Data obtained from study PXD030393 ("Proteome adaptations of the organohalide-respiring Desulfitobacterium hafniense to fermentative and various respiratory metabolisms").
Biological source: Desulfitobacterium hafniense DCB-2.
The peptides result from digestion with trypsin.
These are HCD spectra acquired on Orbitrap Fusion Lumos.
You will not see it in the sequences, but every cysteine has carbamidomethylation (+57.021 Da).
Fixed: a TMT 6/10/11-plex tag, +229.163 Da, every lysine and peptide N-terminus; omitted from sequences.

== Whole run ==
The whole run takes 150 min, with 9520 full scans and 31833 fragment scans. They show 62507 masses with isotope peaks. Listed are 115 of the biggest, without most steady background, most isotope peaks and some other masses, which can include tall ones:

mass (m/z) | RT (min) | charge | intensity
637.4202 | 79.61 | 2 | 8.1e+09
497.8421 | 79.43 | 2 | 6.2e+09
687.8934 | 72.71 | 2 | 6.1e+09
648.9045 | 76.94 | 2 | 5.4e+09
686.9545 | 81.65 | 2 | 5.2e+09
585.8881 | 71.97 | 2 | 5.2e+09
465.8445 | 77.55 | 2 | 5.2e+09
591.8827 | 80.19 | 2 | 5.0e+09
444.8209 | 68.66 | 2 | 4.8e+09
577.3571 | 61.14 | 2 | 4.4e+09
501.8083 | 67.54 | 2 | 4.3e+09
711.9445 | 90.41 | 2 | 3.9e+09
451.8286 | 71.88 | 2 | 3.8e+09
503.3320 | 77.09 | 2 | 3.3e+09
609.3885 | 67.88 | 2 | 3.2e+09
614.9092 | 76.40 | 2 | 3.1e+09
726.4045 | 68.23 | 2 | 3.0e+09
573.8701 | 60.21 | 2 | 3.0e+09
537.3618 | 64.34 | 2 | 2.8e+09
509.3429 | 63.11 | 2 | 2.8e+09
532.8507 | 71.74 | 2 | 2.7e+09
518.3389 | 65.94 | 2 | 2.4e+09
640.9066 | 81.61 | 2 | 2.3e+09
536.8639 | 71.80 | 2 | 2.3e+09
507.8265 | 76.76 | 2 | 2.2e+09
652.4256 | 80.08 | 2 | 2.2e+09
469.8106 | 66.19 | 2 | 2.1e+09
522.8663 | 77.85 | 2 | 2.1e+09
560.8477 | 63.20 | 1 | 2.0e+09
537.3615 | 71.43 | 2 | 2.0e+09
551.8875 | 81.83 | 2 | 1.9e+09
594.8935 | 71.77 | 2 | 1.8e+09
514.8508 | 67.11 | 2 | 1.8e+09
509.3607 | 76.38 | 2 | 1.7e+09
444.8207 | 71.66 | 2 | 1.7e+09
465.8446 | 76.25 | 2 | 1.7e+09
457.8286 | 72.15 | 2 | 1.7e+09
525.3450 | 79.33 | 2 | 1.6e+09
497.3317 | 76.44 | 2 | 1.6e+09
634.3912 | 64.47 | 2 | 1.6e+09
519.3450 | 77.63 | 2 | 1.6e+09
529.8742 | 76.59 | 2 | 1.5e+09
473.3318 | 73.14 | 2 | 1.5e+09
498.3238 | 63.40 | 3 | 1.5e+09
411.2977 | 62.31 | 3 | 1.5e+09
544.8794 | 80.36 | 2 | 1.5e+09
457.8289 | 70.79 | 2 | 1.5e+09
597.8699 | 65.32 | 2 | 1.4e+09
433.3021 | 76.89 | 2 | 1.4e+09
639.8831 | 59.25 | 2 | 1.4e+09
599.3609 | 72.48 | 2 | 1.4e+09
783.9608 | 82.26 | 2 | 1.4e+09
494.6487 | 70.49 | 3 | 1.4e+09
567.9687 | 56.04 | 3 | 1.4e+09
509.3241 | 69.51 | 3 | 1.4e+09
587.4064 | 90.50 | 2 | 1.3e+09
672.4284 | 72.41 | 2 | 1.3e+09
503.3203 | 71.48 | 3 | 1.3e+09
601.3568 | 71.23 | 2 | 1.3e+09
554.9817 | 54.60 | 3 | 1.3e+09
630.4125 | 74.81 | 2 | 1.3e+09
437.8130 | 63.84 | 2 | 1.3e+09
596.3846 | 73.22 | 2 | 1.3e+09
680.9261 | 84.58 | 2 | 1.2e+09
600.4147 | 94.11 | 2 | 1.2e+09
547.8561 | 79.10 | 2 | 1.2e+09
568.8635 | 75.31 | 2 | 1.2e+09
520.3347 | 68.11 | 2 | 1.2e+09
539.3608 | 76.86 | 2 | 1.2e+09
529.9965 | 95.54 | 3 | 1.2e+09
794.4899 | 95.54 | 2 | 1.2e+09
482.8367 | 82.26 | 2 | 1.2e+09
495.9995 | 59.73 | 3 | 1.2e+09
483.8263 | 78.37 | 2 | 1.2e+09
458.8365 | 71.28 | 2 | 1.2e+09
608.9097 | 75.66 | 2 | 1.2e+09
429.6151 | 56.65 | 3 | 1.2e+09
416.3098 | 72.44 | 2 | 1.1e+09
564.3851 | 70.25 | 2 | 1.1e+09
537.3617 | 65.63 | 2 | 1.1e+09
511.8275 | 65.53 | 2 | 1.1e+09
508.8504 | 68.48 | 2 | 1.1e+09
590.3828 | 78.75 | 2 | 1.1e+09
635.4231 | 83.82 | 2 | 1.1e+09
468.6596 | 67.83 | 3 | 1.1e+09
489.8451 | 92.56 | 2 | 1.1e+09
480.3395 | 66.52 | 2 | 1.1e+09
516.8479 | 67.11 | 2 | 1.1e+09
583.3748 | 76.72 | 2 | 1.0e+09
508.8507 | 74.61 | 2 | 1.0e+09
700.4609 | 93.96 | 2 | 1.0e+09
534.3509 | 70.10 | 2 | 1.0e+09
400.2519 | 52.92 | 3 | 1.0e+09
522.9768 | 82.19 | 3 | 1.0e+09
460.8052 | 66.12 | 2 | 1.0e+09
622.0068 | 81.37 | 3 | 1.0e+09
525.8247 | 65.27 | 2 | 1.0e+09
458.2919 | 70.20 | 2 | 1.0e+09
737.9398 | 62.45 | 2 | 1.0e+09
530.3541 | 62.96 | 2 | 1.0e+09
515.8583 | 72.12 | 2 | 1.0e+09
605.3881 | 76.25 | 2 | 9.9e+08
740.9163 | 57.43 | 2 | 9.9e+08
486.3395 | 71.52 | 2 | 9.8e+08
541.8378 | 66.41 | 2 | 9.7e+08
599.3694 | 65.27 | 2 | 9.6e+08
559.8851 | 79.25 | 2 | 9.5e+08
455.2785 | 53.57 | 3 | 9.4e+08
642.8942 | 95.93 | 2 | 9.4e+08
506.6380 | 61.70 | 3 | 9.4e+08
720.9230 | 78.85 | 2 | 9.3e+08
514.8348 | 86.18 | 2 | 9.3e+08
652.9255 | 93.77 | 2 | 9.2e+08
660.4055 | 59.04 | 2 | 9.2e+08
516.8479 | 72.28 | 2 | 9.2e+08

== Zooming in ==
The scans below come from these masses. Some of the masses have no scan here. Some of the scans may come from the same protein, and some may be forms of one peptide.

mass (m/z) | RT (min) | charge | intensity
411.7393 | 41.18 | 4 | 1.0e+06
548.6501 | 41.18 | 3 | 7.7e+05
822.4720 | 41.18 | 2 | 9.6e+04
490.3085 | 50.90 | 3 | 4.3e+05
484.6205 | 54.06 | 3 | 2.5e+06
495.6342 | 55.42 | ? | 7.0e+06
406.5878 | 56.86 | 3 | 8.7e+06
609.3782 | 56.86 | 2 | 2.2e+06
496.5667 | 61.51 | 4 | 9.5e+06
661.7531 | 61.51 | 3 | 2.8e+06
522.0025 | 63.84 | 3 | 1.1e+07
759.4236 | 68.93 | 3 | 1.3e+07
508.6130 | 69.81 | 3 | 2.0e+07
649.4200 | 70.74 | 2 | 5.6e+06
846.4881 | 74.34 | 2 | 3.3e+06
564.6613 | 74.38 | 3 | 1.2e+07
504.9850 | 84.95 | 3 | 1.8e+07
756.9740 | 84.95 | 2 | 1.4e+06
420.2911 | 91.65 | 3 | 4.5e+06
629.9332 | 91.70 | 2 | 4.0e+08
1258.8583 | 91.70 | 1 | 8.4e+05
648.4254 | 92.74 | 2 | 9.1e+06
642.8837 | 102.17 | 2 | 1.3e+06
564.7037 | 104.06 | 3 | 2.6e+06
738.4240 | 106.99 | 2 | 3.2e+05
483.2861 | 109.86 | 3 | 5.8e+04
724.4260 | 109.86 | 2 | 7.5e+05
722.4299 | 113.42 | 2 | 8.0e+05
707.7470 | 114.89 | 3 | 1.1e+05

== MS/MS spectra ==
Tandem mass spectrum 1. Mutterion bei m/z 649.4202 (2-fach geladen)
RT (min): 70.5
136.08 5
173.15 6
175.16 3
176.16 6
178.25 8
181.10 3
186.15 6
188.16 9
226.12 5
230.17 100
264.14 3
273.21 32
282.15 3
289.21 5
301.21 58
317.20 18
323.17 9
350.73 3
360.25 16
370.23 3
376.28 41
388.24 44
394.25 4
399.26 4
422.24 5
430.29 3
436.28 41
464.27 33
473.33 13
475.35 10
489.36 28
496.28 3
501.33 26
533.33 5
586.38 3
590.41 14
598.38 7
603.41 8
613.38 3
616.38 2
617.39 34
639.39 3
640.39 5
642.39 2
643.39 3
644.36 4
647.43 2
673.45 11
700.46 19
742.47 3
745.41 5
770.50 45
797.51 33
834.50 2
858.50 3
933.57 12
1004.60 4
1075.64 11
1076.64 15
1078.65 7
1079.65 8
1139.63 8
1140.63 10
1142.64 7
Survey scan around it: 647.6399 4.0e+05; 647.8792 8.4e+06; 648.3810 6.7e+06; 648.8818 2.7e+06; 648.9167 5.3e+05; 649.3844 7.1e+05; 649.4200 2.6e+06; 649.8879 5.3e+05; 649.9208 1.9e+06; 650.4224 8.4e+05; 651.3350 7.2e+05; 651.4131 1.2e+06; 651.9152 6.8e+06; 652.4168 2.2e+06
Fragment assignments: [(376.28, "y1 +K"), (475.35, "y2 +V"), (603.41, "y3 +Q"), (700.46, "y4 +P"), (350.73, "y4 2+"), (797.51, "y5 +P"), (399.26, "y5 2+"), (317.20, "b1 +S"), (388.24, "b2 +A"), (501.33, "b3 +L"), (598.38, "b4 +P"), (586.38, "y3-NH3"), (370.23, "b2-H2O"), (289.21, "a1"), (360.25, "a2"), (473.33, "a3"), (323.17, "internal PPQ"), (422.24, "internal PPQV"), (230.17, "cleaved tag")]
Best match: SALPPQVK, probability 99%
Protein: Pyridinium-3,5-bisthiocarboxylic acid mononucleotide nickel insertion protein (larC, B8G2K7)

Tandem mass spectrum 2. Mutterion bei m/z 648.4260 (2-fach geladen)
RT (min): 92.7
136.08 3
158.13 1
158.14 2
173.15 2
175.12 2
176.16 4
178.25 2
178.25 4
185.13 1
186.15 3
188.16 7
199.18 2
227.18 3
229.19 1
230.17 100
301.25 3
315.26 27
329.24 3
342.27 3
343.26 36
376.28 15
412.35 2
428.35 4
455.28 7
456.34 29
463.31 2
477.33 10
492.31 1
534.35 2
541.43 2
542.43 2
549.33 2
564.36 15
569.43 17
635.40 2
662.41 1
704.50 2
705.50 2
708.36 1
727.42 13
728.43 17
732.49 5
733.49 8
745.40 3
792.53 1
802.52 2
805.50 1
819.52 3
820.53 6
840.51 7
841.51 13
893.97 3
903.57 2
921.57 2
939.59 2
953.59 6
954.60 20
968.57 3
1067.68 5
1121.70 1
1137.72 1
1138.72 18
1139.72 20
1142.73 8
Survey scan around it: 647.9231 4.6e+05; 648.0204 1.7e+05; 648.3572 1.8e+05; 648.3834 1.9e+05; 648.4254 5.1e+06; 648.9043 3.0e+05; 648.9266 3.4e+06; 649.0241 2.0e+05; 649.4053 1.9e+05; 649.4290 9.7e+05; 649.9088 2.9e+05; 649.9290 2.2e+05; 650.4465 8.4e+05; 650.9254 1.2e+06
Fragment assignments: [(376.28, "y1 +K"), (477.33, "y2 +T"), (564.36, "y3 +S"), (727.42, "y4 +Y"), (840.51, "y5 +L"), (953.59, "y6 +L"), (343.26, "b1 +I"), (456.34, "b2 +L"), (569.43, "b3 +L"), (732.49, "b4 +Y"), (819.52, "b5 +S"), (315.26, "a1"), (428.35, "a2"), (541.43, "a3"), (704.50, "a4"), (136.08, "imm. Y"), (230.17, "cleaved tag")]
Best match: ILLYSTK, probability 99%
Protein: Pyridinium-3,5-bisthiocarboxylic acid mononucleotide nickel insertion protein (larC, B8G2K7)
Likely also present: VYGLTASK, charge 2, m/z 648.90; its peaks: y2 463.31, b2 492.31, y3 534.35, b3 549.33, y4 635.40, b4 662.41, y6 805.50, y7 968.57

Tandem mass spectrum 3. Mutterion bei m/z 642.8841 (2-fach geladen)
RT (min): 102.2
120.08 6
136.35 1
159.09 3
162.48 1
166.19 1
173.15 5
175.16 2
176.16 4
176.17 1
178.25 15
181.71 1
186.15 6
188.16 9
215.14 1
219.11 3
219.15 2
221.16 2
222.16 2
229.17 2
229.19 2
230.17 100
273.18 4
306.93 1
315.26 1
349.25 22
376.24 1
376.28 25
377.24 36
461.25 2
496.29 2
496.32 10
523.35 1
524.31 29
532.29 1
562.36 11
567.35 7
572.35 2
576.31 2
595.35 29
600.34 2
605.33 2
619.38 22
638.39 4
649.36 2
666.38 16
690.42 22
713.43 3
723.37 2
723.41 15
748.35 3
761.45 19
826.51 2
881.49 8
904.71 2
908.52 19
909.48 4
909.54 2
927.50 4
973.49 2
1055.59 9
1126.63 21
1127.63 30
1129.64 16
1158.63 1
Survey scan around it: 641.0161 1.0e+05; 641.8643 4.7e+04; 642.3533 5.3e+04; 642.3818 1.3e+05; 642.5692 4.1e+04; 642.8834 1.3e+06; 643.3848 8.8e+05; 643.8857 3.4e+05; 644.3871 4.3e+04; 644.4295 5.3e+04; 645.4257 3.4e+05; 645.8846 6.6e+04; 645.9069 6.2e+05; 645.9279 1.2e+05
Fragment assignments: [(376.28, "y1 +K"), (562.36, "y2 +W"), (619.38, "y3 +G"), (690.42, "y4 +A"), (761.45, "y5 +A"), (908.52, "y6 +F"), (377.24, "b1 +F"), (524.31, "b2 +F"), (595.35, "b3 +A"), (666.38, "b4 +A"), (723.41, "b5 +G"), (909.48, "b6 +W"), (349.25, "a1"), (496.32, "a2"), (567.35, "a3"), (638.39, "a4"), (881.49, "a6"), (219.11, "internal FA"), (120.08, "imm. F"), (159.09, "imm. W"), (230.17, "cleaved tag")]
Best match: FFAAGWK, probability 99%
Protein: Transcriptional regulator, TetR family (Dhaf_1939, B8FR64)

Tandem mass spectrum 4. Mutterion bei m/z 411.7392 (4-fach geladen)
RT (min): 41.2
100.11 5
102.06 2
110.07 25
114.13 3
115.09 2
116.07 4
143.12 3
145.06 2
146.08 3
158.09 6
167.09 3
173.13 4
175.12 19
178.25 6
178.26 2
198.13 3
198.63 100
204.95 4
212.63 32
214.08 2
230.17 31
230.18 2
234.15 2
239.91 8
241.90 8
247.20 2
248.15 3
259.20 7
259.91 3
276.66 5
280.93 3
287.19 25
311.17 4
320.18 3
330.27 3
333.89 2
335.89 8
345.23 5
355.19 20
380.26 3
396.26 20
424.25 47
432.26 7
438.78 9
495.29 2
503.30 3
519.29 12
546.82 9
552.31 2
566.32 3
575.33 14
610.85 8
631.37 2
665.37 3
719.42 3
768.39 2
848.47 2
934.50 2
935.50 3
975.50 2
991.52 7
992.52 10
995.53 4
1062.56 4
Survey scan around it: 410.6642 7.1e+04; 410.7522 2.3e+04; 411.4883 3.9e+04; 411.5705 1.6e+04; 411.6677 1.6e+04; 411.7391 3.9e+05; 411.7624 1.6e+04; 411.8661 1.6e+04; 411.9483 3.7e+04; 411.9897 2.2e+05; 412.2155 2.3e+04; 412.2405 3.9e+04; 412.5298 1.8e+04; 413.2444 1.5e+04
Fragment assignments: [(175.12, "y1 +R"), (345.23, "y3 +GL"), (432.26, "y4 +S"), (519.29, "y5 +S"), (438.78, "y6 2+ +K"), (503.30, "y7 2+ +E"), (546.82, "y8 2+ +S"), (575.33, "y9 2+ +G"), (610.85, "y10 2+ +A"), (287.19, "b1 +G"), (424.25, "b2 +H"), (212.63, "b2 2+"), (495.29, "b3 +A"), (248.15, "b3 2+"), (552.31, "b4 +G"), (276.66, "b4 2+"), (320.18, "b5 2+ +S"), (768.39, "b6 +E"), (158.09, "y1-NH3"), (566.32, "y9-H2O 2+"), (311.17, "b5-H2O 2+"), (259.20, "a1"), (396.26, "a2"), (145.06, "internal GS"), (631.37, "internal GSEK"), (102.06, "imm. E"), (110.07, "imm. H"), (230.17, "cleaved tag")]
Best match: GHAGSEKSSGLR, probability 99%
Protein: Small ribosomal subunit protein uS19 (rpsS, B8G1X0)

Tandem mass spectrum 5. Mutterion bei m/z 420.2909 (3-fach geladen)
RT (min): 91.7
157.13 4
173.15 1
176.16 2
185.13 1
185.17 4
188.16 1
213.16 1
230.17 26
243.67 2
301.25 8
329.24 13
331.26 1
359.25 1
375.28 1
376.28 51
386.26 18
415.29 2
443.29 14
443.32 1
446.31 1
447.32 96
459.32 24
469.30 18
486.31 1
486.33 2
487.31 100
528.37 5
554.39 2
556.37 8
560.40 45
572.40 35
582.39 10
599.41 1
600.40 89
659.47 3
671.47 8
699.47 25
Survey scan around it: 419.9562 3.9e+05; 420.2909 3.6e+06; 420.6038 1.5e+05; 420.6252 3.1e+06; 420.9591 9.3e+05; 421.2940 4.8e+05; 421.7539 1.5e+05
Fragment assignments: [(376.28, "y1 +K"), (447.32, "y2 +A"), (560.40, "y3 +L"), (659.47, "y4 +V"), (329.24, "b1 +V"), (386.26, "b2 +G"), (487.31, "b3 +T"), (600.40, "b4 +L"), (699.47, "b5 +V"), (359.25, "y1-NH3"), (469.30, "b3-H2O"), (582.39, "b4-H2O"), (301.25, "a1"), (459.32, "a3"), (572.40, "a4"), (671.47, "a5"), (157.13, "internal LA-CO"), (185.13, "internal LA"), (185.17, "internal LV-CO"), (213.16, "internal LV"), (230.17, "cleaved tag")]
Best match: VGTLVLAK, probability 99%
Protein: Global transcriptional regulator CodY (codY, B8FRG7)

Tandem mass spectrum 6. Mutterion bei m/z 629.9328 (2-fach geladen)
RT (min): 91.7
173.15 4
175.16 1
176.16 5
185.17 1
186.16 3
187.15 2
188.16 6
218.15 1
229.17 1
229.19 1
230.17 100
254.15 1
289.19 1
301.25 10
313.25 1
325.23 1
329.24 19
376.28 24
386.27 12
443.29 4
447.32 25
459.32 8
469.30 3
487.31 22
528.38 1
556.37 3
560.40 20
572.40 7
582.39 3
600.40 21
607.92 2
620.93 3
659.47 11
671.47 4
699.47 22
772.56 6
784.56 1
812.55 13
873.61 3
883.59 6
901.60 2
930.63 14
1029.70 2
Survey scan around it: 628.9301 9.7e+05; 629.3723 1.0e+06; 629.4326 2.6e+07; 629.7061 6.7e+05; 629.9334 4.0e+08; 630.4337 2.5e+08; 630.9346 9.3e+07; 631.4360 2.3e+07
Same neutral mass as scan 5, in a different charge state and at about the same time. Recurring here: scan 5's b2, b3, b4, b5, y1, y2, y3 and y4.
Fragment assignments: [(376.28, "y1 +K"), (447.32, "y2 +A"), (560.40, "y3 +L"), (659.47, "y4 +V"), (772.56, "y5 +L"), (873.61, "y6 +T"), (930.63, "y7 +G"), (329.24, "b1 +V"), (386.27, "b2 +G"), (487.31, "b3 +T"), (600.40, "b4 +L"), (699.47, "b5 +V"), (812.55, "b6 +L"), (883.59, "b7 +A"), (469.30, "b3-H2O"), (582.39, "b4-H2O"), (301.25, "a1"), (459.32, "a3"), (572.40, "a4"), (671.47, "a5"), (784.56, "a6"), (620.93, "parent-H2O 2+"), (230.17, "cleaved tag")]
Best match: VGTLVLAK, probability 99%
Protein: Global transcriptional regulator CodY (codY, B8FRG7)

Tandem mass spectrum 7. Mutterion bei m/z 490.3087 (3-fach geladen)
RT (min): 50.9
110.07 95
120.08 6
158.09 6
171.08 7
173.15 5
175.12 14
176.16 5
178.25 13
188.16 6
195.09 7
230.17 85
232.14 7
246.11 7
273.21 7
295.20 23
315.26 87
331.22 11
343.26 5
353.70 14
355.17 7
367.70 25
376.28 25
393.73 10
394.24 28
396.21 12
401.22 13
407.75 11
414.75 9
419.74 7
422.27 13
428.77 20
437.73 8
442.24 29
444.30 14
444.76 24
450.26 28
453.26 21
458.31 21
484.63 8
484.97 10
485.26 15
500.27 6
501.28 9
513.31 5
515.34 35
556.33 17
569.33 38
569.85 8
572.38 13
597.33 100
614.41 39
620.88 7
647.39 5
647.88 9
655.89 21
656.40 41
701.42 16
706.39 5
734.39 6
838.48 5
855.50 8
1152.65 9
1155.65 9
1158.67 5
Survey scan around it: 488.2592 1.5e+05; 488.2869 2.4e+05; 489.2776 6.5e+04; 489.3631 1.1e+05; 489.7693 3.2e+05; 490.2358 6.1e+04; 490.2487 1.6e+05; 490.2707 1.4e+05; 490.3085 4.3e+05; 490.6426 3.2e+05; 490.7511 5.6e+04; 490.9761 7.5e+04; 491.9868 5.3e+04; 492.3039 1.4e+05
Fragment assignments: [(376.28, "y1 +K"), (295.20, "y3 2+ +GR"), (855.50, "y5 +HE"), (513.31, "y7 2+ +AV"), (569.85, "y8 2+ +I"), (331.22, "b1 +T"), (444.30, "b2 +I"), (515.34, "b3 +A"), (614.41, "b4 +V"), (572.38, "y3-NH3"), (701.42, "y4-NH3"), (838.48, "y5-NH3"), (419.74, "y5-NH3 2+"), (484.63, "parent-NH3 3+"), (110.07, "imm. H"), (230.17, "cleaved tag"), (484.97, "parent-NH3 3+ isotope")]
Best match: TIAVHEGRK, probability 99%
Protein: Small ribosomal subunit protein uS19 (rpsS, B8G1X0)

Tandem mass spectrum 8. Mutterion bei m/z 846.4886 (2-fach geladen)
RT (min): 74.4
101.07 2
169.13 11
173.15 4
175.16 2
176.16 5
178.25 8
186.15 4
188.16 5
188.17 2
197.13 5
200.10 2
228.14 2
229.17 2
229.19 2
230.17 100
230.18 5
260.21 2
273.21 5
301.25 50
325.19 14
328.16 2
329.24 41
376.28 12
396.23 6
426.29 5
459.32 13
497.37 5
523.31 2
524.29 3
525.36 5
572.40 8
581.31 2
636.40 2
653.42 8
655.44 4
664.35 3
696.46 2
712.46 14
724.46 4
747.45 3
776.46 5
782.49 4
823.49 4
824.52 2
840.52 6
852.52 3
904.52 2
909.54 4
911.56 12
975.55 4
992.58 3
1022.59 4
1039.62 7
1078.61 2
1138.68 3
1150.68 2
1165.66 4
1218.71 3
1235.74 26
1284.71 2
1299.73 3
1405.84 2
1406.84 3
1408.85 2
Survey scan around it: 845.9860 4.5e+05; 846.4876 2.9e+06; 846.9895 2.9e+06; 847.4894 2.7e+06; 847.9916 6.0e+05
Fragment assignments: [(376.28, "y1 +K"), (523.31, "y2 +M(+15.99)"), (636.40, "y3 +L"), (329.24, "b1 +V"), (426.29, "b2 +P"), (525.36, "b3 +V"), (653.42, "b4 +Q"), (724.46, "b5 +A"), (852.52, "b6 +Q"), (909.54, "b7 +G"), (459.32, "y2-CH4SO"), (572.40, "y3-CH4SO"), (776.46, "y5-CH4SO"), (904.52, "y6-CH4SO"), (975.55, "y7-CH4SO"), (1299.73, "y10-CH4SO"), (992.58, "b8-CH4SO"), (301.25, "a1"), (497.37, "a3"), (696.46, "a5"), (824.52, "a6"), (325.19, "internal PVQ"), (328.16, "internal QAQ"), (396.23, "internal PVQA"), (524.29, "internal PVQAQ"), (581.31, "internal PVQAQG"), (101.07, "imm. Q"), (230.17, "cleaved tag")]
Best match: VPVQAQGM(+15.99)LM(+15.99)K, probability 99%
Protein: Copper-exporting P-type ATPase (Dhaf_3727, B8FRI3)

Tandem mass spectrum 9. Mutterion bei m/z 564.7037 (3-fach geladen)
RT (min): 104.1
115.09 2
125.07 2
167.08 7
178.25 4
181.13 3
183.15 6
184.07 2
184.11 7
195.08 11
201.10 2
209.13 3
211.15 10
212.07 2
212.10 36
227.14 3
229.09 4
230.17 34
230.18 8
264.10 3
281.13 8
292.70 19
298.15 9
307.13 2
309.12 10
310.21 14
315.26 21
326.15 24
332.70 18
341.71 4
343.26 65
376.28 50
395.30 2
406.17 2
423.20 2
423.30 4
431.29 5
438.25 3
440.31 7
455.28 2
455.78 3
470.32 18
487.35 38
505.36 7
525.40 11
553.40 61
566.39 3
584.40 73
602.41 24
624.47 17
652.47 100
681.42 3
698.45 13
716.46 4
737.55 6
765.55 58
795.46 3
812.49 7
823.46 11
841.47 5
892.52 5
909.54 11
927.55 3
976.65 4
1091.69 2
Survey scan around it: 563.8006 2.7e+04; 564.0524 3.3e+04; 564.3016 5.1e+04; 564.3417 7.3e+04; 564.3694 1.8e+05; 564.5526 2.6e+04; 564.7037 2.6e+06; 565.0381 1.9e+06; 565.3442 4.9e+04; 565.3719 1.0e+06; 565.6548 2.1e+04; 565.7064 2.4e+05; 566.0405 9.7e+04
Fragment assignments: -
Best match: unknown

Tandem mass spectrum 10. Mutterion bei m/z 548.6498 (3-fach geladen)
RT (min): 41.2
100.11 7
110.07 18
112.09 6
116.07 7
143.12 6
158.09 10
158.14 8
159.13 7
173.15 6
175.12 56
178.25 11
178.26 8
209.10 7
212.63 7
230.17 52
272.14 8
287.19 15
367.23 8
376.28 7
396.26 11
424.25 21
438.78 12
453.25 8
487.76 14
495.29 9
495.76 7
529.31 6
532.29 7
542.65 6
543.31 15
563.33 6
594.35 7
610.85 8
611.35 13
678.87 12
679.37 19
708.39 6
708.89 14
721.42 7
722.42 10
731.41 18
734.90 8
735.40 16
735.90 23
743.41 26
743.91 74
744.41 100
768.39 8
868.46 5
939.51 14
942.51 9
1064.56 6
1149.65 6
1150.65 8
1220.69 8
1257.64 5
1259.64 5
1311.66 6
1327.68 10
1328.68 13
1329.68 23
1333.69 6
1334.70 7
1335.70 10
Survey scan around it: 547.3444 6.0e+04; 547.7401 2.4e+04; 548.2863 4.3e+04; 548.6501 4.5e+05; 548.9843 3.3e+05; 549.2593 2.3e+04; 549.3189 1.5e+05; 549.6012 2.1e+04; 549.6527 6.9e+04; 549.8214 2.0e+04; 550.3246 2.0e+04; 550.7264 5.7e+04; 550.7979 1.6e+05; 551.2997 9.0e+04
Same neutral mass as scan 4, in a different charge state and at about the same time. The peaks in common include scan 4's b1, b2, b2 2+, b3, b6, y1, y6 2+ and y10 2+.
Fragment assignments: [(175.12, "y1 +R"), (438.78, "y6 2+"), (1149.65, "y9 +GSE"), (1220.69, "y10 +A"), (610.85, "y10 2+"), (679.37, "y11 2+ +H"), (453.25, "y11 3+"), (287.19, "b1 +G"), (424.25, "b2 +H"), (212.63, "b2 2+"), (495.29, "b3 +A"), (768.39, "b6 +GSE"), (563.33, "b7 2+ +K"), (678.87, "b10 2+ +SSG"), (158.09, "y1-NH3"), (396.26, "a2"), (542.65, "parent-H2O 3+"), (110.07, "imm. H"), (112.09, "imm. R-NH3"), (230.17, "cleaved tag"), (1150.65, "y9 isotope")]
Best match: GHAGSEKSSGLR, probability 99%
Protein: Small ribosomal subunit protein uS19 (rpsS, B8G1X0)

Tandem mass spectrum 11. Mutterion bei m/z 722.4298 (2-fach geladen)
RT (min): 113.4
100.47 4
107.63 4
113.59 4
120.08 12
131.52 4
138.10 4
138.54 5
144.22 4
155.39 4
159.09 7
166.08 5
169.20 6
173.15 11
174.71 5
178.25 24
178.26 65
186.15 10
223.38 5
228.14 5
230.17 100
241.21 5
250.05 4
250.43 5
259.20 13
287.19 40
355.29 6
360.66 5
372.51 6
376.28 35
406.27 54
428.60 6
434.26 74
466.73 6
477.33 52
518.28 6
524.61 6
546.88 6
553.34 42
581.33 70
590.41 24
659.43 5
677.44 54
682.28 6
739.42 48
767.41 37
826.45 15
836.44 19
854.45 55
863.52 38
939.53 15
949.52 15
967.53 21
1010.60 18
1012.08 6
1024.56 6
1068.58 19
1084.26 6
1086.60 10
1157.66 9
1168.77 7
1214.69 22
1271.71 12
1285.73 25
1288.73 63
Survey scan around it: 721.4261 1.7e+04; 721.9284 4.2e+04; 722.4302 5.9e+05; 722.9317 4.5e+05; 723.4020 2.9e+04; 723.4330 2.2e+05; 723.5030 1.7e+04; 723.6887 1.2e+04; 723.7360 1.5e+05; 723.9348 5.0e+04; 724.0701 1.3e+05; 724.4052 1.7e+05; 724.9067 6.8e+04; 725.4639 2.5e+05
Fragment assignments: [(376.28, "y1 +K"), (477.33, "y2 +T"), (590.41, "y3 +L"), (677.44, "y4 +S"), (863.52, "y5 +W"), (1010.60, "y6 +F"), (1157.66, "y7 +F"), (287.19, "b1 +G"), (434.26, "b2 +F"), (581.33, "b3 +F"), (767.41, "b4 +W"), (854.45, "b5 +S"), (967.53, "b6 +L"), (1068.58, "b7 +T"), (659.43, "y4-H2O"), (836.44, "b5-H2O"), (949.52, "b6-H2O"), (259.20, "a1"), (406.27, "a2"), (553.34, "a3"), (739.42, "a4"), (826.45, "a5"), (939.53, "a6"), (120.08, "imm. F"), (159.09, "imm. W"), (230.17, "cleaved tag")]
Best match: GFFWSLTK, probability 99%
Protein: Cell division protein SepF (sepF, Q24TG6)

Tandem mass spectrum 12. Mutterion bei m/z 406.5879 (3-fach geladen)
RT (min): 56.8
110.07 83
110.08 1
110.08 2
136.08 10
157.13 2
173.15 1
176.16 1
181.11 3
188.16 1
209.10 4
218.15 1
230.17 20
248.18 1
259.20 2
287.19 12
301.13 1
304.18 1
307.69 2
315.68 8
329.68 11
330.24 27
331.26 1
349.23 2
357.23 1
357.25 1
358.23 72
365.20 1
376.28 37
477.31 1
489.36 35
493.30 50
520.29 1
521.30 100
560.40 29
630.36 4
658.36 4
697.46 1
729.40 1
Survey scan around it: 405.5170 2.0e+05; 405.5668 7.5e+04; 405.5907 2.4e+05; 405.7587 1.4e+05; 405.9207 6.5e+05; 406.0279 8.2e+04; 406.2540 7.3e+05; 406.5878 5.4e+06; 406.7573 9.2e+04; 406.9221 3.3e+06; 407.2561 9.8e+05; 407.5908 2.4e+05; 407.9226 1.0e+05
Fragment assignments: [(376.28, "y1 +K"), (489.36, "y2 +L"), (560.40, "y3 +A"), (697.46, "y4 +H"), (349.23, "y4 2+"), (287.19, "b1 +G"), (358.23, "b2 +A"), (521.30, "b3 +Y"), (658.36, "b4 +H"), (329.68, "b4 2+"), (729.40, "b5 +A"), (365.20, "b5 2+"), (259.20, "a1"), (330.24, "a2"), (493.30, "a3"), (630.36, "a4"), (181.11, "internal HA-CO"), (209.10, "internal HA"), (301.13, "internal YH"), (110.07, "imm. H"), (136.08, "imm. Y"), (230.17, "cleaved tag")]
Best match: GAYHALK, probability 99%
Protein: Copper-exporting P-type ATPase (Dhaf_3727, B8FRI3)

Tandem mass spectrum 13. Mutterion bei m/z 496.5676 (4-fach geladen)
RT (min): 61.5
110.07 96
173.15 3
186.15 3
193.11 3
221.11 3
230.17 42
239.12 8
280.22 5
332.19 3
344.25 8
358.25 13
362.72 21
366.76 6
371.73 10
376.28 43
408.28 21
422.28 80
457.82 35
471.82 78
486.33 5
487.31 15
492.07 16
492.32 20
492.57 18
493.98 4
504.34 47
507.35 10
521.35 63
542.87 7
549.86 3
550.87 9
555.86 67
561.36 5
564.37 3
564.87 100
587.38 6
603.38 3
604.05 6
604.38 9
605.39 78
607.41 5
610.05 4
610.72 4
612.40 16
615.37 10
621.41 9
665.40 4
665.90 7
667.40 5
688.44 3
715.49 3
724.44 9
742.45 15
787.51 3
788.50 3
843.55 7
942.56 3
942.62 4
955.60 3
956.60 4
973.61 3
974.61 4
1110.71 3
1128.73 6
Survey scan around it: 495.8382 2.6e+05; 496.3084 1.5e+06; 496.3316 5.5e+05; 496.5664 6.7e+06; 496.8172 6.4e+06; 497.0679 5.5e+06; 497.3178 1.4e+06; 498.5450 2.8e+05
Fragment assignments: [(376.28, "y1 +K"), (504.34, "y2 +Q"), (605.39, "y3 +T"), (742.45, "y4 +H"), (371.73, "y4 2+"), (942.56, "y6 +SI"), (715.49, "b3 +KGA"), (358.25, "b3 2+"), (843.55, "b4 +Q"), (422.28, "b4 2+"), (942.62, "b5 +V"), (471.82, "b5 2+"), (521.35, "b6 2+ +V"), (1128.73, "b7 +S"), (564.87, "b7 2+"), (621.41, "b8 2+ +I"), (493.98, "b10 3+ +HT"), (486.33, "y2-H2O"), (487.31, "y2-NH3"), (587.38, "y3-H2O"), (724.44, "y4-H2O"), (362.72, "y4-H2O 2+"), (1110.71, "b7-H2O"), (555.86, "b7-H2O 2+"), (612.40, "b8-H2O 2+"), (492.07, "parent-H2O 4+"), (492.32, "parent-NH3 4+"), (221.11, "internal HT-H2O"), (239.12, "internal HT"), (110.07, "imm. H"), (230.17, "cleaved tag"), (492.57, "parent-NH3 4+ isotope")]
Best match: KGAQVVSIHTQK, probability 99%
Protein: Cell division protein SepF (sepF, Q24TG6)

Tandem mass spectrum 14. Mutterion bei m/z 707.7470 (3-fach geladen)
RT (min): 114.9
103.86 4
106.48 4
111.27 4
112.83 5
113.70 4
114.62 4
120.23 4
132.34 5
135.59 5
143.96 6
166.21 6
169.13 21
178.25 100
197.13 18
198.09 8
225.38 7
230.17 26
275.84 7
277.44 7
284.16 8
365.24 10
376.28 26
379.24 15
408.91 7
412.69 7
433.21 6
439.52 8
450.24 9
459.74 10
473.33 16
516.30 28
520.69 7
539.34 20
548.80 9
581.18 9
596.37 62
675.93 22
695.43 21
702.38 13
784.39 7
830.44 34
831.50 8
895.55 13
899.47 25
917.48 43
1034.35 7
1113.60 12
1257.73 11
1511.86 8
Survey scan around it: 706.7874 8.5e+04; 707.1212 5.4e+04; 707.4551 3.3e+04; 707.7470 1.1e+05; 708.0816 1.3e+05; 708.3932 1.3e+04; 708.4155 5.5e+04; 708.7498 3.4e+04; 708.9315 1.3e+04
Fragment assignments: [(376.28, "y1 +K"), (539.34, "y2 +Y"), (596.37, "y3 +G"), (695.43, "y4 +V"), (895.55, "y6 +SL"), (516.30, "b3 +NAT"), (702.38, "b4 +W"), (830.44, "b5 +Q"), (917.48, "b6 +S"), (1113.60, "b8 +PV"), (899.47, "b6-H2O"), (169.13, "internal PV-CO"), (197.13, "internal PV"), (284.16, "internal SPV"), (230.17, "cleaved tag")]
Best match: NATWQSPVLSLVGYK, probability 99%
Protein: Molydopterin dinucleotide-binding region (Dhaf_1904, B8FQQ5)

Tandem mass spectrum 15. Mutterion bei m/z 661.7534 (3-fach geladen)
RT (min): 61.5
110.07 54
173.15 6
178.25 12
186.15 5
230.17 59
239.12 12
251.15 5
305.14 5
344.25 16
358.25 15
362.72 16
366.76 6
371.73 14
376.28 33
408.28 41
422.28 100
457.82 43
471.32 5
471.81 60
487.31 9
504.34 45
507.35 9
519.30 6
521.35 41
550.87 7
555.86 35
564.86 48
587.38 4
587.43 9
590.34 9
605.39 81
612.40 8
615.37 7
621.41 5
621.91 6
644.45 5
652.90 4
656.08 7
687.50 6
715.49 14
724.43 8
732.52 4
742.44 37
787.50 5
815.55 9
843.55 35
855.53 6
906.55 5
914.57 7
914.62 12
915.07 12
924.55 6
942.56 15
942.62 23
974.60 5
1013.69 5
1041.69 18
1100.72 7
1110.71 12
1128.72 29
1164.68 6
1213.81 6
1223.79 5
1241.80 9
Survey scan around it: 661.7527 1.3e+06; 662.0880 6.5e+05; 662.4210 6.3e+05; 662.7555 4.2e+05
The same neutral mass as scan 13, in a different charge state and at about the same time. Recurring here: scan 13's b7 2+, b8 2+, y1, y2, y3, y4, y4 2+ and y6.
Fragment assignments: [(376.28, "y1 +K"), (504.34, "y2 +Q"), (605.39, "y3 +T"), (742.44, "y4 +H"), (371.73, "y4 2+"), (855.53, "y5 +I"), (942.56, "y6 +S"), (587.43, "b1 +K"), (644.45, "b2 +G"), (715.49, "b3 +A"), (358.25, "b3 2+"), (843.55, "b4 +Q"), (422.28, "b4 2+"), (942.62, "b5 +V"), (471.81, "b5 2+"), (1041.69, "b6 +V"), (521.35, "b6 2+"), (1128.72, "b7 +S"), (564.86, "b7 2+"), (1241.80, "b8 +I"), (621.41, "b8 2+"), (487.31, "y2-NH3"), (587.38, "y3-H2O"), (724.43, "y4-H2O"), (362.72, "y4-H2O 2+"), (924.55, "y6-H2O"), (1110.71, "b7-H2O"), (555.86, "b7-H2O 2+"), (1223.79, "b8-H2O"), (612.40, "b8-H2O 2+"), (687.50, "a3"), (815.55, "a4"), (914.62, "a5"), (1013.69, "a6"), (1100.72, "a7"), (1213.81, "a8"), (239.12, "internal HT"), (251.15, "internal IH"), (110.07, "imm. H"), (230.17, "cleaved tag"), (621.91, "b8 2+ isotope")]
Best match: KGAQVVSIHTQK, probability 99%
Protein: Cell division protein SepF (sepF, Q24TG6)

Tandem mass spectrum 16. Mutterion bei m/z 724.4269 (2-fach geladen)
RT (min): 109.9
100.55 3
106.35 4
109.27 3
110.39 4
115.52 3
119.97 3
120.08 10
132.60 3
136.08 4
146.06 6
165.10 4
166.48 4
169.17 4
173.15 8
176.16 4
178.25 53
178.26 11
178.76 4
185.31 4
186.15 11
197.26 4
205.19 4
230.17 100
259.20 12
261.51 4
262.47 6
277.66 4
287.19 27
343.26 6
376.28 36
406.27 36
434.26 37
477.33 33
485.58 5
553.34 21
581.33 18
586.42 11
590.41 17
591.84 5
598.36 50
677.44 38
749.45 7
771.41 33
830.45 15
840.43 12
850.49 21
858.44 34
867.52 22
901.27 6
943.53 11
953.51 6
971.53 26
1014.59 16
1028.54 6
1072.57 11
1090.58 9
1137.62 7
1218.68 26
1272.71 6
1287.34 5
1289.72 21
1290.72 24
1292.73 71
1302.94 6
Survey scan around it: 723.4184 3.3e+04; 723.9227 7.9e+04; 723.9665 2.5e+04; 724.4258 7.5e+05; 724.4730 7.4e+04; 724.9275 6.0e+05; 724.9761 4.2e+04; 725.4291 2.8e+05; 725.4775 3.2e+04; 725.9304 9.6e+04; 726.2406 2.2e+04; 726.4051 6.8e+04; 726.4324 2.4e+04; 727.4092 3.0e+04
Compared with scan 11, the neutral mass is about 3.99 Da heavier. Recurring here: that scan's b1, b2, b3, y1, y2, y3 and y4. Shifted by that mass: scan 11's b4 to 771.41, b5 to 858.44, b6 to 971.53, b7 to 1072.57, y5 to 867.52.
Fragment assignments: [(376.28, "y1 +K"), (477.33, "y2 +T"), (590.41, "y3 +L"), (677.44, "y4 +S"), (867.52, "y5 +W(+3.99)"), (1014.59, "y6 +F"), (287.19, "b1 +G"), (434.26, "b2 +F"), (581.33, "b3 +F"), (771.41, "b4 +W(+3.99)"), (858.44, "b5 +S"), (971.53, "b6 +L"), (1072.57, "b7 +T"), (850.49, "y5-NH3"), (840.43, "b5-H2O"), (953.51, "b6-H2O"), (259.20, "a1"), (406.27, "a2"), (553.34, "a3"), (830.45, "a5"), (943.53, "a6"), (120.08, "imm. F"), (230.17, "cleaved tag")]
Best match: GFFW(+3.99)SLTK, probability 90%
Protein: Cell division protein SepF (sepF, Q24TG6)

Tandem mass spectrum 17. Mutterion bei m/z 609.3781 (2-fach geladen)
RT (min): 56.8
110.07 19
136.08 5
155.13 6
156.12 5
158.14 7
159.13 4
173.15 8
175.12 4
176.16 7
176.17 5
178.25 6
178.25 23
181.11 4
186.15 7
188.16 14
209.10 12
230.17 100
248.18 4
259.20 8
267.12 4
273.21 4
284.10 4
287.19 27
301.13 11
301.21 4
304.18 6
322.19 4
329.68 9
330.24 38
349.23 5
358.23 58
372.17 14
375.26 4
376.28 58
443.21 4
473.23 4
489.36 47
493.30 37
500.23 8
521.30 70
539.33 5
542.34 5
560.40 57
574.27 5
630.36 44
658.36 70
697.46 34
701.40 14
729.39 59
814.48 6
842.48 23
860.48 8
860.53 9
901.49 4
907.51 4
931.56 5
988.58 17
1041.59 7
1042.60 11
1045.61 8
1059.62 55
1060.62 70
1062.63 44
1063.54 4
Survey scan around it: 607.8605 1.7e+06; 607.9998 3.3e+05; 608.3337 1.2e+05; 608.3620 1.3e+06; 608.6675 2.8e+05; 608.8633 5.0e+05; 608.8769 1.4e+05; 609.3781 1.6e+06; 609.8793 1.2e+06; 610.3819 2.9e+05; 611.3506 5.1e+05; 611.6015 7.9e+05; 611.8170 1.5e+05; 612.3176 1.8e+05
Same neutral mass as scan 12, in a different charge state and at about the same time. Shared peaks include that scan's b4, b4 2+, b5, y1, y2, y3, y4 and y4 2+.
Fragment assignments: [(376.28, "y1 +K"), (489.36, "y2 +L"), (560.40, "y3 +A"), (697.46, "y4 +H"), (349.23, "y4 2+"), (860.53, "y5 +Y"), (931.56, "y6 +A"), (287.19, "b1 +G"), (358.23, "b2 +A"), (521.30, "b3 +Y"), (658.36, "b4 +H"), (329.68, "b4 2+"), (729.39, "b5 +A"), (842.48, "b6 +L"), (259.20, "a1"), (330.24, "a2"), (493.30, "a3"), (630.36, "a4"), (701.40, "a5"), (814.48, "a6"), (181.11, "internal HA-CO"), (209.10, "internal HA"), (301.13, "internal YH"), (322.19, "internal HAL"), (372.17, "internal AYH"), (443.21, "internal AYHA"), (110.07, "imm. H"), (136.08, "imm. Y"), (230.17, "cleaved tag")]
Best match: GAYHALK, probability 99%
Protein: Copper-exporting P-type ATPase (Dhaf_3727, B8FRI3)

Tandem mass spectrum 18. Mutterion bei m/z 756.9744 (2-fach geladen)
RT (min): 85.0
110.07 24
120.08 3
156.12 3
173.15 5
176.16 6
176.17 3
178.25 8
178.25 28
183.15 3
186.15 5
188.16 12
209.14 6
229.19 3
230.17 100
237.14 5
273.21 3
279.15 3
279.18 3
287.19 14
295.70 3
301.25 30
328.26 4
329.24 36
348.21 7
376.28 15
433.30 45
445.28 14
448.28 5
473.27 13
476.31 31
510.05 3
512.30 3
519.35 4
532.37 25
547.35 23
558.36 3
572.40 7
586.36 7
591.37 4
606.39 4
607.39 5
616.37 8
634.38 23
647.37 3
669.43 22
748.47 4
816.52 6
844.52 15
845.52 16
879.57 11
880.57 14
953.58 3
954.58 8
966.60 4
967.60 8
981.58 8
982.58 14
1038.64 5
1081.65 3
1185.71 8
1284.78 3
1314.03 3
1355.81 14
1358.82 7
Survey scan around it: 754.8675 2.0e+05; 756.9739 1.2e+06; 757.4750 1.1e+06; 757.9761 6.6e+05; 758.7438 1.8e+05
Fragment assignments: [(376.28, "y1 +K"), (433.30, "y2 +G"), (532.37, "y3 +V"), (669.43, "y4 +H"), (879.57, "y6 +PI"), (966.60, "y7 +S"), (329.24, "b1 +V"), (476.31, "b2 +F"), (547.35, "b3 +A"), (634.38, "b4 +S"), (844.52, "b6 +PI"), (981.58, "b7 +H"), (616.37, "b4-H2O"), (301.25, "a1"), (519.35, "a3"), (606.39, "a4"), (816.52, "a6"), (953.58, "a7"), (209.14, "internal HV-CO"), (237.14, "internal HV"), (348.21, "internal PIH"), (110.07, "imm. H"), (120.08, "imm. F"), (230.17, "cleaved tag"), (845.52, "b6 isotope")]
Best match: VFASPIHVGK, probability 99%
Protein: Pyridinium-3,5-bisthiocarboxylic acid mononucleotide nickel insertion protein (larC, B8G2K7)

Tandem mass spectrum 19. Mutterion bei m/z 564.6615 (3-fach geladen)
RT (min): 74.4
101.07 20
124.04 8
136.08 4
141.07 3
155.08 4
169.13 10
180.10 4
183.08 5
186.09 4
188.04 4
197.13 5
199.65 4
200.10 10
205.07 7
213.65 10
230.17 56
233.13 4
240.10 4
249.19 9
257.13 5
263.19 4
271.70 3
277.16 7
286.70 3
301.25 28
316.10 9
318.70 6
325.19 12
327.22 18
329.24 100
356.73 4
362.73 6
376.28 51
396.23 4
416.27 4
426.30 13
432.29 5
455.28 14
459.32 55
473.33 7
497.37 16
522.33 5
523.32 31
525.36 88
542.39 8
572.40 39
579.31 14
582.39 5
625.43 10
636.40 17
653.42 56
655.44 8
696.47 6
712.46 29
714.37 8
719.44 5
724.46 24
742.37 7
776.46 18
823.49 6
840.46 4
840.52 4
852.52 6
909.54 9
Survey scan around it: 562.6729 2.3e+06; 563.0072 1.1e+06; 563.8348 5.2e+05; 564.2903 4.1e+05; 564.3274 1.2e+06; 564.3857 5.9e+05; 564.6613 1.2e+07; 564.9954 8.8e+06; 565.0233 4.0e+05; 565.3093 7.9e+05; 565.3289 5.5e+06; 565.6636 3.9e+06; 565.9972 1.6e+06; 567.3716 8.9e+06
Same neutral mass as scan 8, at another charge and at about the same time. Recurring here: scan 8's b3, b4, b5, b6, b7, y1, y2 and y3.
Fragment assignments: [(376.28, "y1 +K"), (523.32, "y2 +M(+15.99)"), (636.40, "y3 +L"), (318.70, "y3 2+"), (840.46, "y5 +GM(+15.99)"), (329.24, "b1 +V"), (426.30, "b2 +P"), (525.36, "b3 +V"), (653.42, "b4 +Q"), (724.46, "b5 +A"), (852.52, "b6 +Q"), (909.54, "b7 +G"), (459.32, "y2-CH4SO"), (572.40, "y3-CH4SO"), (286.70, "y3-CH4SO 2+"), (719.44, "y4-CH4SO"), (776.46, "y5-CH4SO"), (301.25, "a1"), (497.37, "a3"), (625.43, "a4"), (696.47, "a5"), (169.13, "internal PV-CO"), (186.09, "internal QG"), (197.13, "internal PV"), (200.10, "internal QA"), (205.07, "internal GM(+15.99)"), (257.13, "internal AQG"), (325.19, "internal PVQ"), (396.23, "internal PVQA"), (101.07, "imm. Q"), (230.17, "cleaved tag")]
Best match: VPVQAQGM(+15.99)LM(+15.99)K, probability 99%
Protein: Copper-exporting P-type ATPase (Dhaf_3727, B8FRI3)

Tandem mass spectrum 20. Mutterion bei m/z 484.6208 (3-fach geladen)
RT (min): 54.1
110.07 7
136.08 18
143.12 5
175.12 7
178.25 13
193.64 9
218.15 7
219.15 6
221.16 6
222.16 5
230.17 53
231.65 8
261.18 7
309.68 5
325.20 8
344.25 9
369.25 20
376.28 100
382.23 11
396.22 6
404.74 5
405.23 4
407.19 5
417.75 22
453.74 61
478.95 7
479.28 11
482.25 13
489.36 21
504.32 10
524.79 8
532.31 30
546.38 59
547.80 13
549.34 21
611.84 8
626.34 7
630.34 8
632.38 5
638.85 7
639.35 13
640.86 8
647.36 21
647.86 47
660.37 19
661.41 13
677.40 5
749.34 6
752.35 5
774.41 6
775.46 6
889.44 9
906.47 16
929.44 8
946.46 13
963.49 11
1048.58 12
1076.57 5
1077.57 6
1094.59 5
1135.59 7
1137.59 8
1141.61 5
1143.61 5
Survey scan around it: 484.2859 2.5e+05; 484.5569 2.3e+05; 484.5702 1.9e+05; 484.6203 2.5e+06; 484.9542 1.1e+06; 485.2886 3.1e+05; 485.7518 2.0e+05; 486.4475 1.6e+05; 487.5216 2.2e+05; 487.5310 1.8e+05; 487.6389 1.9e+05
Fragment assignments: [(376.28, "y1 +K"), (489.36, "y2 +L"), (546.38, "y3 +G"), (661.41, "y4 +D"), (775.46, "y5 +N"), (193.64, "b1 2+ +R"), (549.34, "b2 +Y"), (677.40, "b3 +Q"), (396.22, "b4 2+ +N"), (906.47, "b5 +D"), (453.74, "b5 2+"), (963.49, "b6 +G"), (482.25, "b6 2+"), (1076.57, "b7 +L"), (524.79, "y7-H2O 2+"), (532.31, "b2-NH3"), (660.37, "b3-NH3"), (774.41, "b4-NH3"), (889.44, "b5-NH3"), (946.46, "b6-NH3"), (1048.58, "a7"), (478.95, "parent-NH3 3+"), (136.08, "imm. Y"), (230.17, "cleaved tag"), (479.28, "parent-NH3 3+ isotope"), (1077.57, "b7 isotope")]
Best match: RYQNDGLK, probability 99%
Protein: Copper-exporting P-type ATPase (Dhaf_3727, B8FRI3)

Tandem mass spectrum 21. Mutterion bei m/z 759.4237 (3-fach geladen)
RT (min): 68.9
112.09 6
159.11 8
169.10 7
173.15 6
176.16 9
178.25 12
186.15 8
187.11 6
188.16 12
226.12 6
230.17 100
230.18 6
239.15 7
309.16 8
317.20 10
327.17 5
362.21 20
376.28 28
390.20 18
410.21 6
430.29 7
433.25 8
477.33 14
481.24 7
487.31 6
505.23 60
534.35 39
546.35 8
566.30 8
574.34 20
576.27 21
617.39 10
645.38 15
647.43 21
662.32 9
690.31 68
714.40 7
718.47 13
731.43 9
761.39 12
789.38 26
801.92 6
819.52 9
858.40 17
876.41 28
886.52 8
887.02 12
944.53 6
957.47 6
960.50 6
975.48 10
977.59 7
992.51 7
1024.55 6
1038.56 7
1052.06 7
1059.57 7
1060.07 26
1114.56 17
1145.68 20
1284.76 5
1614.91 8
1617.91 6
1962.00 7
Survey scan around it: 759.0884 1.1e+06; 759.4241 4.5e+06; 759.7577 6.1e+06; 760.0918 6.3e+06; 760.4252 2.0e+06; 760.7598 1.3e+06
Fragment assignments: [(376.28, "y1 +K"), (477.33, "y2 +T"), (534.35, "y3 +G"), (647.43, "y4 +L"), (718.47, "y5 +A"), (819.52, "y6 +T"), (977.59, "y8 +GT"), (1145.68, "y10 +PA"), (886.52, "y16 2+"), (390.20, "b1 +C"), (505.23, "b2 +D"), (576.27, "b3 +A"), (690.31, "b4 +N"), (789.38, "b5 +V"), (876.41, "b6 +S"), (975.48, "b7 +V"), (566.30, "b8 2+ +R"), (1284.76, "y11-NH3"), (858.40, "b6-H2O"), (957.47, "b7-H2O"), (1114.56, "b8-NH3"), (362.21, "a1"), (662.32, "a4"), (761.39, "a5"), (159.11, "internal VS-CO"), (169.10, "internal PA"), (187.11, "internal VS"), (226.12, "internal PAG"), (327.17, "internal PAGT"), (112.09, "imm. R-NH3"), (230.17, "cleaved tag"), (887.02, "y16 2+ isotope")]
Best match: CDANVSVRPAGTTALGTK, probability 99%
Protein: Aspartyl/glutamyl-tRNA(Asn/Gln) amidotransferase subunit B (gatB, B8FXM2)

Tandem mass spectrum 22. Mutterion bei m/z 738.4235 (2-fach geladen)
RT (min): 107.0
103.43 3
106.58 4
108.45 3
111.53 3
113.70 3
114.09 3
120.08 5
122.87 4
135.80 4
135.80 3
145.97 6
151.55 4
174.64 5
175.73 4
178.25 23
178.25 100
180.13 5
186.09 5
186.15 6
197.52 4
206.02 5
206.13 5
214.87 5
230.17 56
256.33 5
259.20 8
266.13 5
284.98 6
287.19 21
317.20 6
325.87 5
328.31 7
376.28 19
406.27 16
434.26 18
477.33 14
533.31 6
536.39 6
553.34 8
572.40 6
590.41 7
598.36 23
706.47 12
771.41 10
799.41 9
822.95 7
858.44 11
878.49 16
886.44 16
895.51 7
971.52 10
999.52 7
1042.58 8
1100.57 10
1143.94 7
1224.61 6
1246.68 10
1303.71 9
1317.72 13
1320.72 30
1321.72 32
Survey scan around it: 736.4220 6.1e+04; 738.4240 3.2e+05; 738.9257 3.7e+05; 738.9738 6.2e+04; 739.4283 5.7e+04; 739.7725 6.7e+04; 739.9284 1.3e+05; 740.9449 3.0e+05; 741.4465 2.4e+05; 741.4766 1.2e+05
Compared with scan 11, the neutral mass is about 31.99 Da heavier. The peaks in common include that scan's b1, b2, y1, y2 and y3. Moved by the same mass: that scan's b4 to 799.41, b5 to 886.44, b6 to 999.52, b7 to 1100.57, y5 to 895.51.
Fragment assignments: [(376.28, "y1 +K"), (477.33, "y2 +T"), (590.41, "y3 +L"), (895.51, "y5 +W(+31.99)S"), (1042.58, "y6 +F"), (287.19, "b1 +G"), (434.26, "b2 +F"), (799.41, "b4 +FW(+31.99)"), (886.44, "b5 +S"), (999.52, "b6 +L"), (1100.57, "b7 +T"), (572.40, "y3-H2O"), (878.49, "y5-NH3"), (259.20, "a1"), (406.27, "a2"), (553.34, "a3"), (771.41, "a4"), (858.44, "a5"), (971.52, "a6"), (120.08, "imm. F"), (230.17, "cleaved tag")]
Best match: GFFW(+31.99)SLTK, probability 90%
Protein: Cell division protein SepF (sepF, Q24TG6)

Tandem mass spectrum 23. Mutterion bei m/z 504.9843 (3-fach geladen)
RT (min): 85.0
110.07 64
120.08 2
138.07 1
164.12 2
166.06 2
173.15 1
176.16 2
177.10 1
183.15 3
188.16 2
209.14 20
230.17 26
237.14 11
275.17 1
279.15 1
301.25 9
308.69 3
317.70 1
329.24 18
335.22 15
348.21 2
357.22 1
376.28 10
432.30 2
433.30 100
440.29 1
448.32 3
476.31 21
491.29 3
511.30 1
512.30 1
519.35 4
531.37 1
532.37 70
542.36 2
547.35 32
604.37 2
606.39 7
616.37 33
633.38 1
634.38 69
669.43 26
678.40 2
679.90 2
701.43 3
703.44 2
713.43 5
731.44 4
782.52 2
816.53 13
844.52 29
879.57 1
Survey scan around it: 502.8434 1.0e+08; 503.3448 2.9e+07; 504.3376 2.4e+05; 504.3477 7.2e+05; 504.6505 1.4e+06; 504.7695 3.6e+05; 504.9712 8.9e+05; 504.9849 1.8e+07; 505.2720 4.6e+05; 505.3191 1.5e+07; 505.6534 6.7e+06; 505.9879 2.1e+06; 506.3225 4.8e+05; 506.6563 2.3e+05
The same neutral mass as scan 18, in a different charge state and at about the same time. Shared peaks include scan 18's b3, b4, b6, y1, y2, y3, y4 and y6.
Fragment assignments: [(376.28, "y1 +K"), (433.30, "y2 +G"), (532.37, "y3 +V"), (669.43, "y4 +H"), (335.22, "y4 2+"), (782.52, "y5 +I"), (879.57, "y6 +P"), (440.29, "y6 2+"), (329.24, "b1 +V"), (476.31, "b2 +F"), (547.35, "b3 +A"), (634.38, "b4 +S"), (731.44, "b5 +P"), (844.52, "b6 +I"), (491.29, "b7 2+ +H"), (616.37, "b4-H2O"), (713.43, "b5-H2O"), (301.25, "a1"), (448.32, "a2"), (519.35, "a3"), (606.39, "a4"), (703.44, "a5"), (816.53, "a6"), (209.14, "internal HV-CO"), (237.14, "internal HV"), (348.21, "internal PIH"), (110.07, "imm. H"), (120.08, "imm. F"), (230.17, "cleaved tag")]
Best match: VFASPIHVGK, probability 99%
Protein: Pyridinium-3,5-bisthiocarboxylic acid mononucleotide nickel insertion protein (larC, B8G2K7)

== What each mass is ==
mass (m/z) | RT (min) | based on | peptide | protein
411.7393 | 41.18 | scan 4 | GHAGSEKSSGLR | rpsS
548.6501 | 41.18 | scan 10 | GHAGSEKSSGLR | rpsS
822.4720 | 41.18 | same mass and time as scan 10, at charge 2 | GHAGSEKSSGLR | rpsS
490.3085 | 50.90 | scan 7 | TIAVHEGRK | rpsS
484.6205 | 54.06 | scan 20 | RYQNDGLK | Copper-exporting P-type ATPase (B8FRI3)
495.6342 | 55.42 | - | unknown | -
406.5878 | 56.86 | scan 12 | GAYHALK | Copper-exporting P-type ATPase (B8FRI3)
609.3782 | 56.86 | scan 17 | GAYHALK | Copper-exporting P-type ATPase (B8FRI3)
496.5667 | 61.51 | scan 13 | KGAQVVSIHTQK | sepF
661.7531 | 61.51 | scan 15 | KGAQVVSIHTQK | sepF
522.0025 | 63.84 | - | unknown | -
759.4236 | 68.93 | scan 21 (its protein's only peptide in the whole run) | CDANVSVRPAGTTALGTK | gatB (rests on one peptide)
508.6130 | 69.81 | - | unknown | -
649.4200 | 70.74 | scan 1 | SALPPQVK | larC
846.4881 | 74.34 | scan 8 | VPVQAQGM(+15.99)LM(+15.99)K | Copper-exporting P-type ATPase (B8FRI3)
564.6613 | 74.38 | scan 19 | VPVQAQGM(+15.99)LM(+15.99)K | Copper-exporting P-type ATPase (B8FRI3)
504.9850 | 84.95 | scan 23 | VFASPIHVGK | larC
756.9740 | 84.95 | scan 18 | VFASPIHVGK | larC
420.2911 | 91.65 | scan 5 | VGTLVLAK | codY
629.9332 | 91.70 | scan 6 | VGTLVLAK | codY
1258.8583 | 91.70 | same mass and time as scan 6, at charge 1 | VGTLVLAK | codY
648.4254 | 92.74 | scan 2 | ILLYSTK | larC
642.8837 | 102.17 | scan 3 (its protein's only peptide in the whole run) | FFAAGWK | Transcriptional regulator, TetR family (B8FR64) (rests on one peptide)
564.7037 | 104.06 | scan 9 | unknown | -
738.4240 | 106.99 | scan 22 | GFFW(+31.99)SLTK | sepF
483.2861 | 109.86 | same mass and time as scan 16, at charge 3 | GFFW(+3.99)SLTK | sepF
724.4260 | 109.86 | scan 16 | GFFW(+3.99)SLTK | sepF
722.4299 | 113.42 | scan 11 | GFFWSLTK | sepF
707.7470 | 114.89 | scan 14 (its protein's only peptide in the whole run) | NATWQSPVLSLVGYK | Molydopterin dinucleotide-binding region (B8FQQ5) (rests on one peptide)

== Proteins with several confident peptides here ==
- Scans 1, 2, 18 and 23: 3 peptides of Pyridinium-3,5-bisthiocarboxylic acid mononucleotide nickel insertion protein (larC, B8G2K7). These scans cover residues 83-90, 144-153 and 392-398 of its 402 residues.
- Scans 4, 7 and 10: 2 peptides of Small ribosomal subunit protein uS19 (rpsS, B8G1X0). These scans cover residues 48-56 and 82-93 of its 93 residues.
- Scans 8, 12, 17, 19 and 20: 3 peptides of Copper-exporting P-type ATPase (Dhaf_3727, B8FRI3). These scans cover residues 79-89, 382-388 and 847-854 of its 976 residues.
- Scans 11, 13, 15, 16 and 22: 2 peptides of Cell division protein SepF (sepF, Q24TG6). These scans cover residues 46-57 and 144-151 of its 151 residues.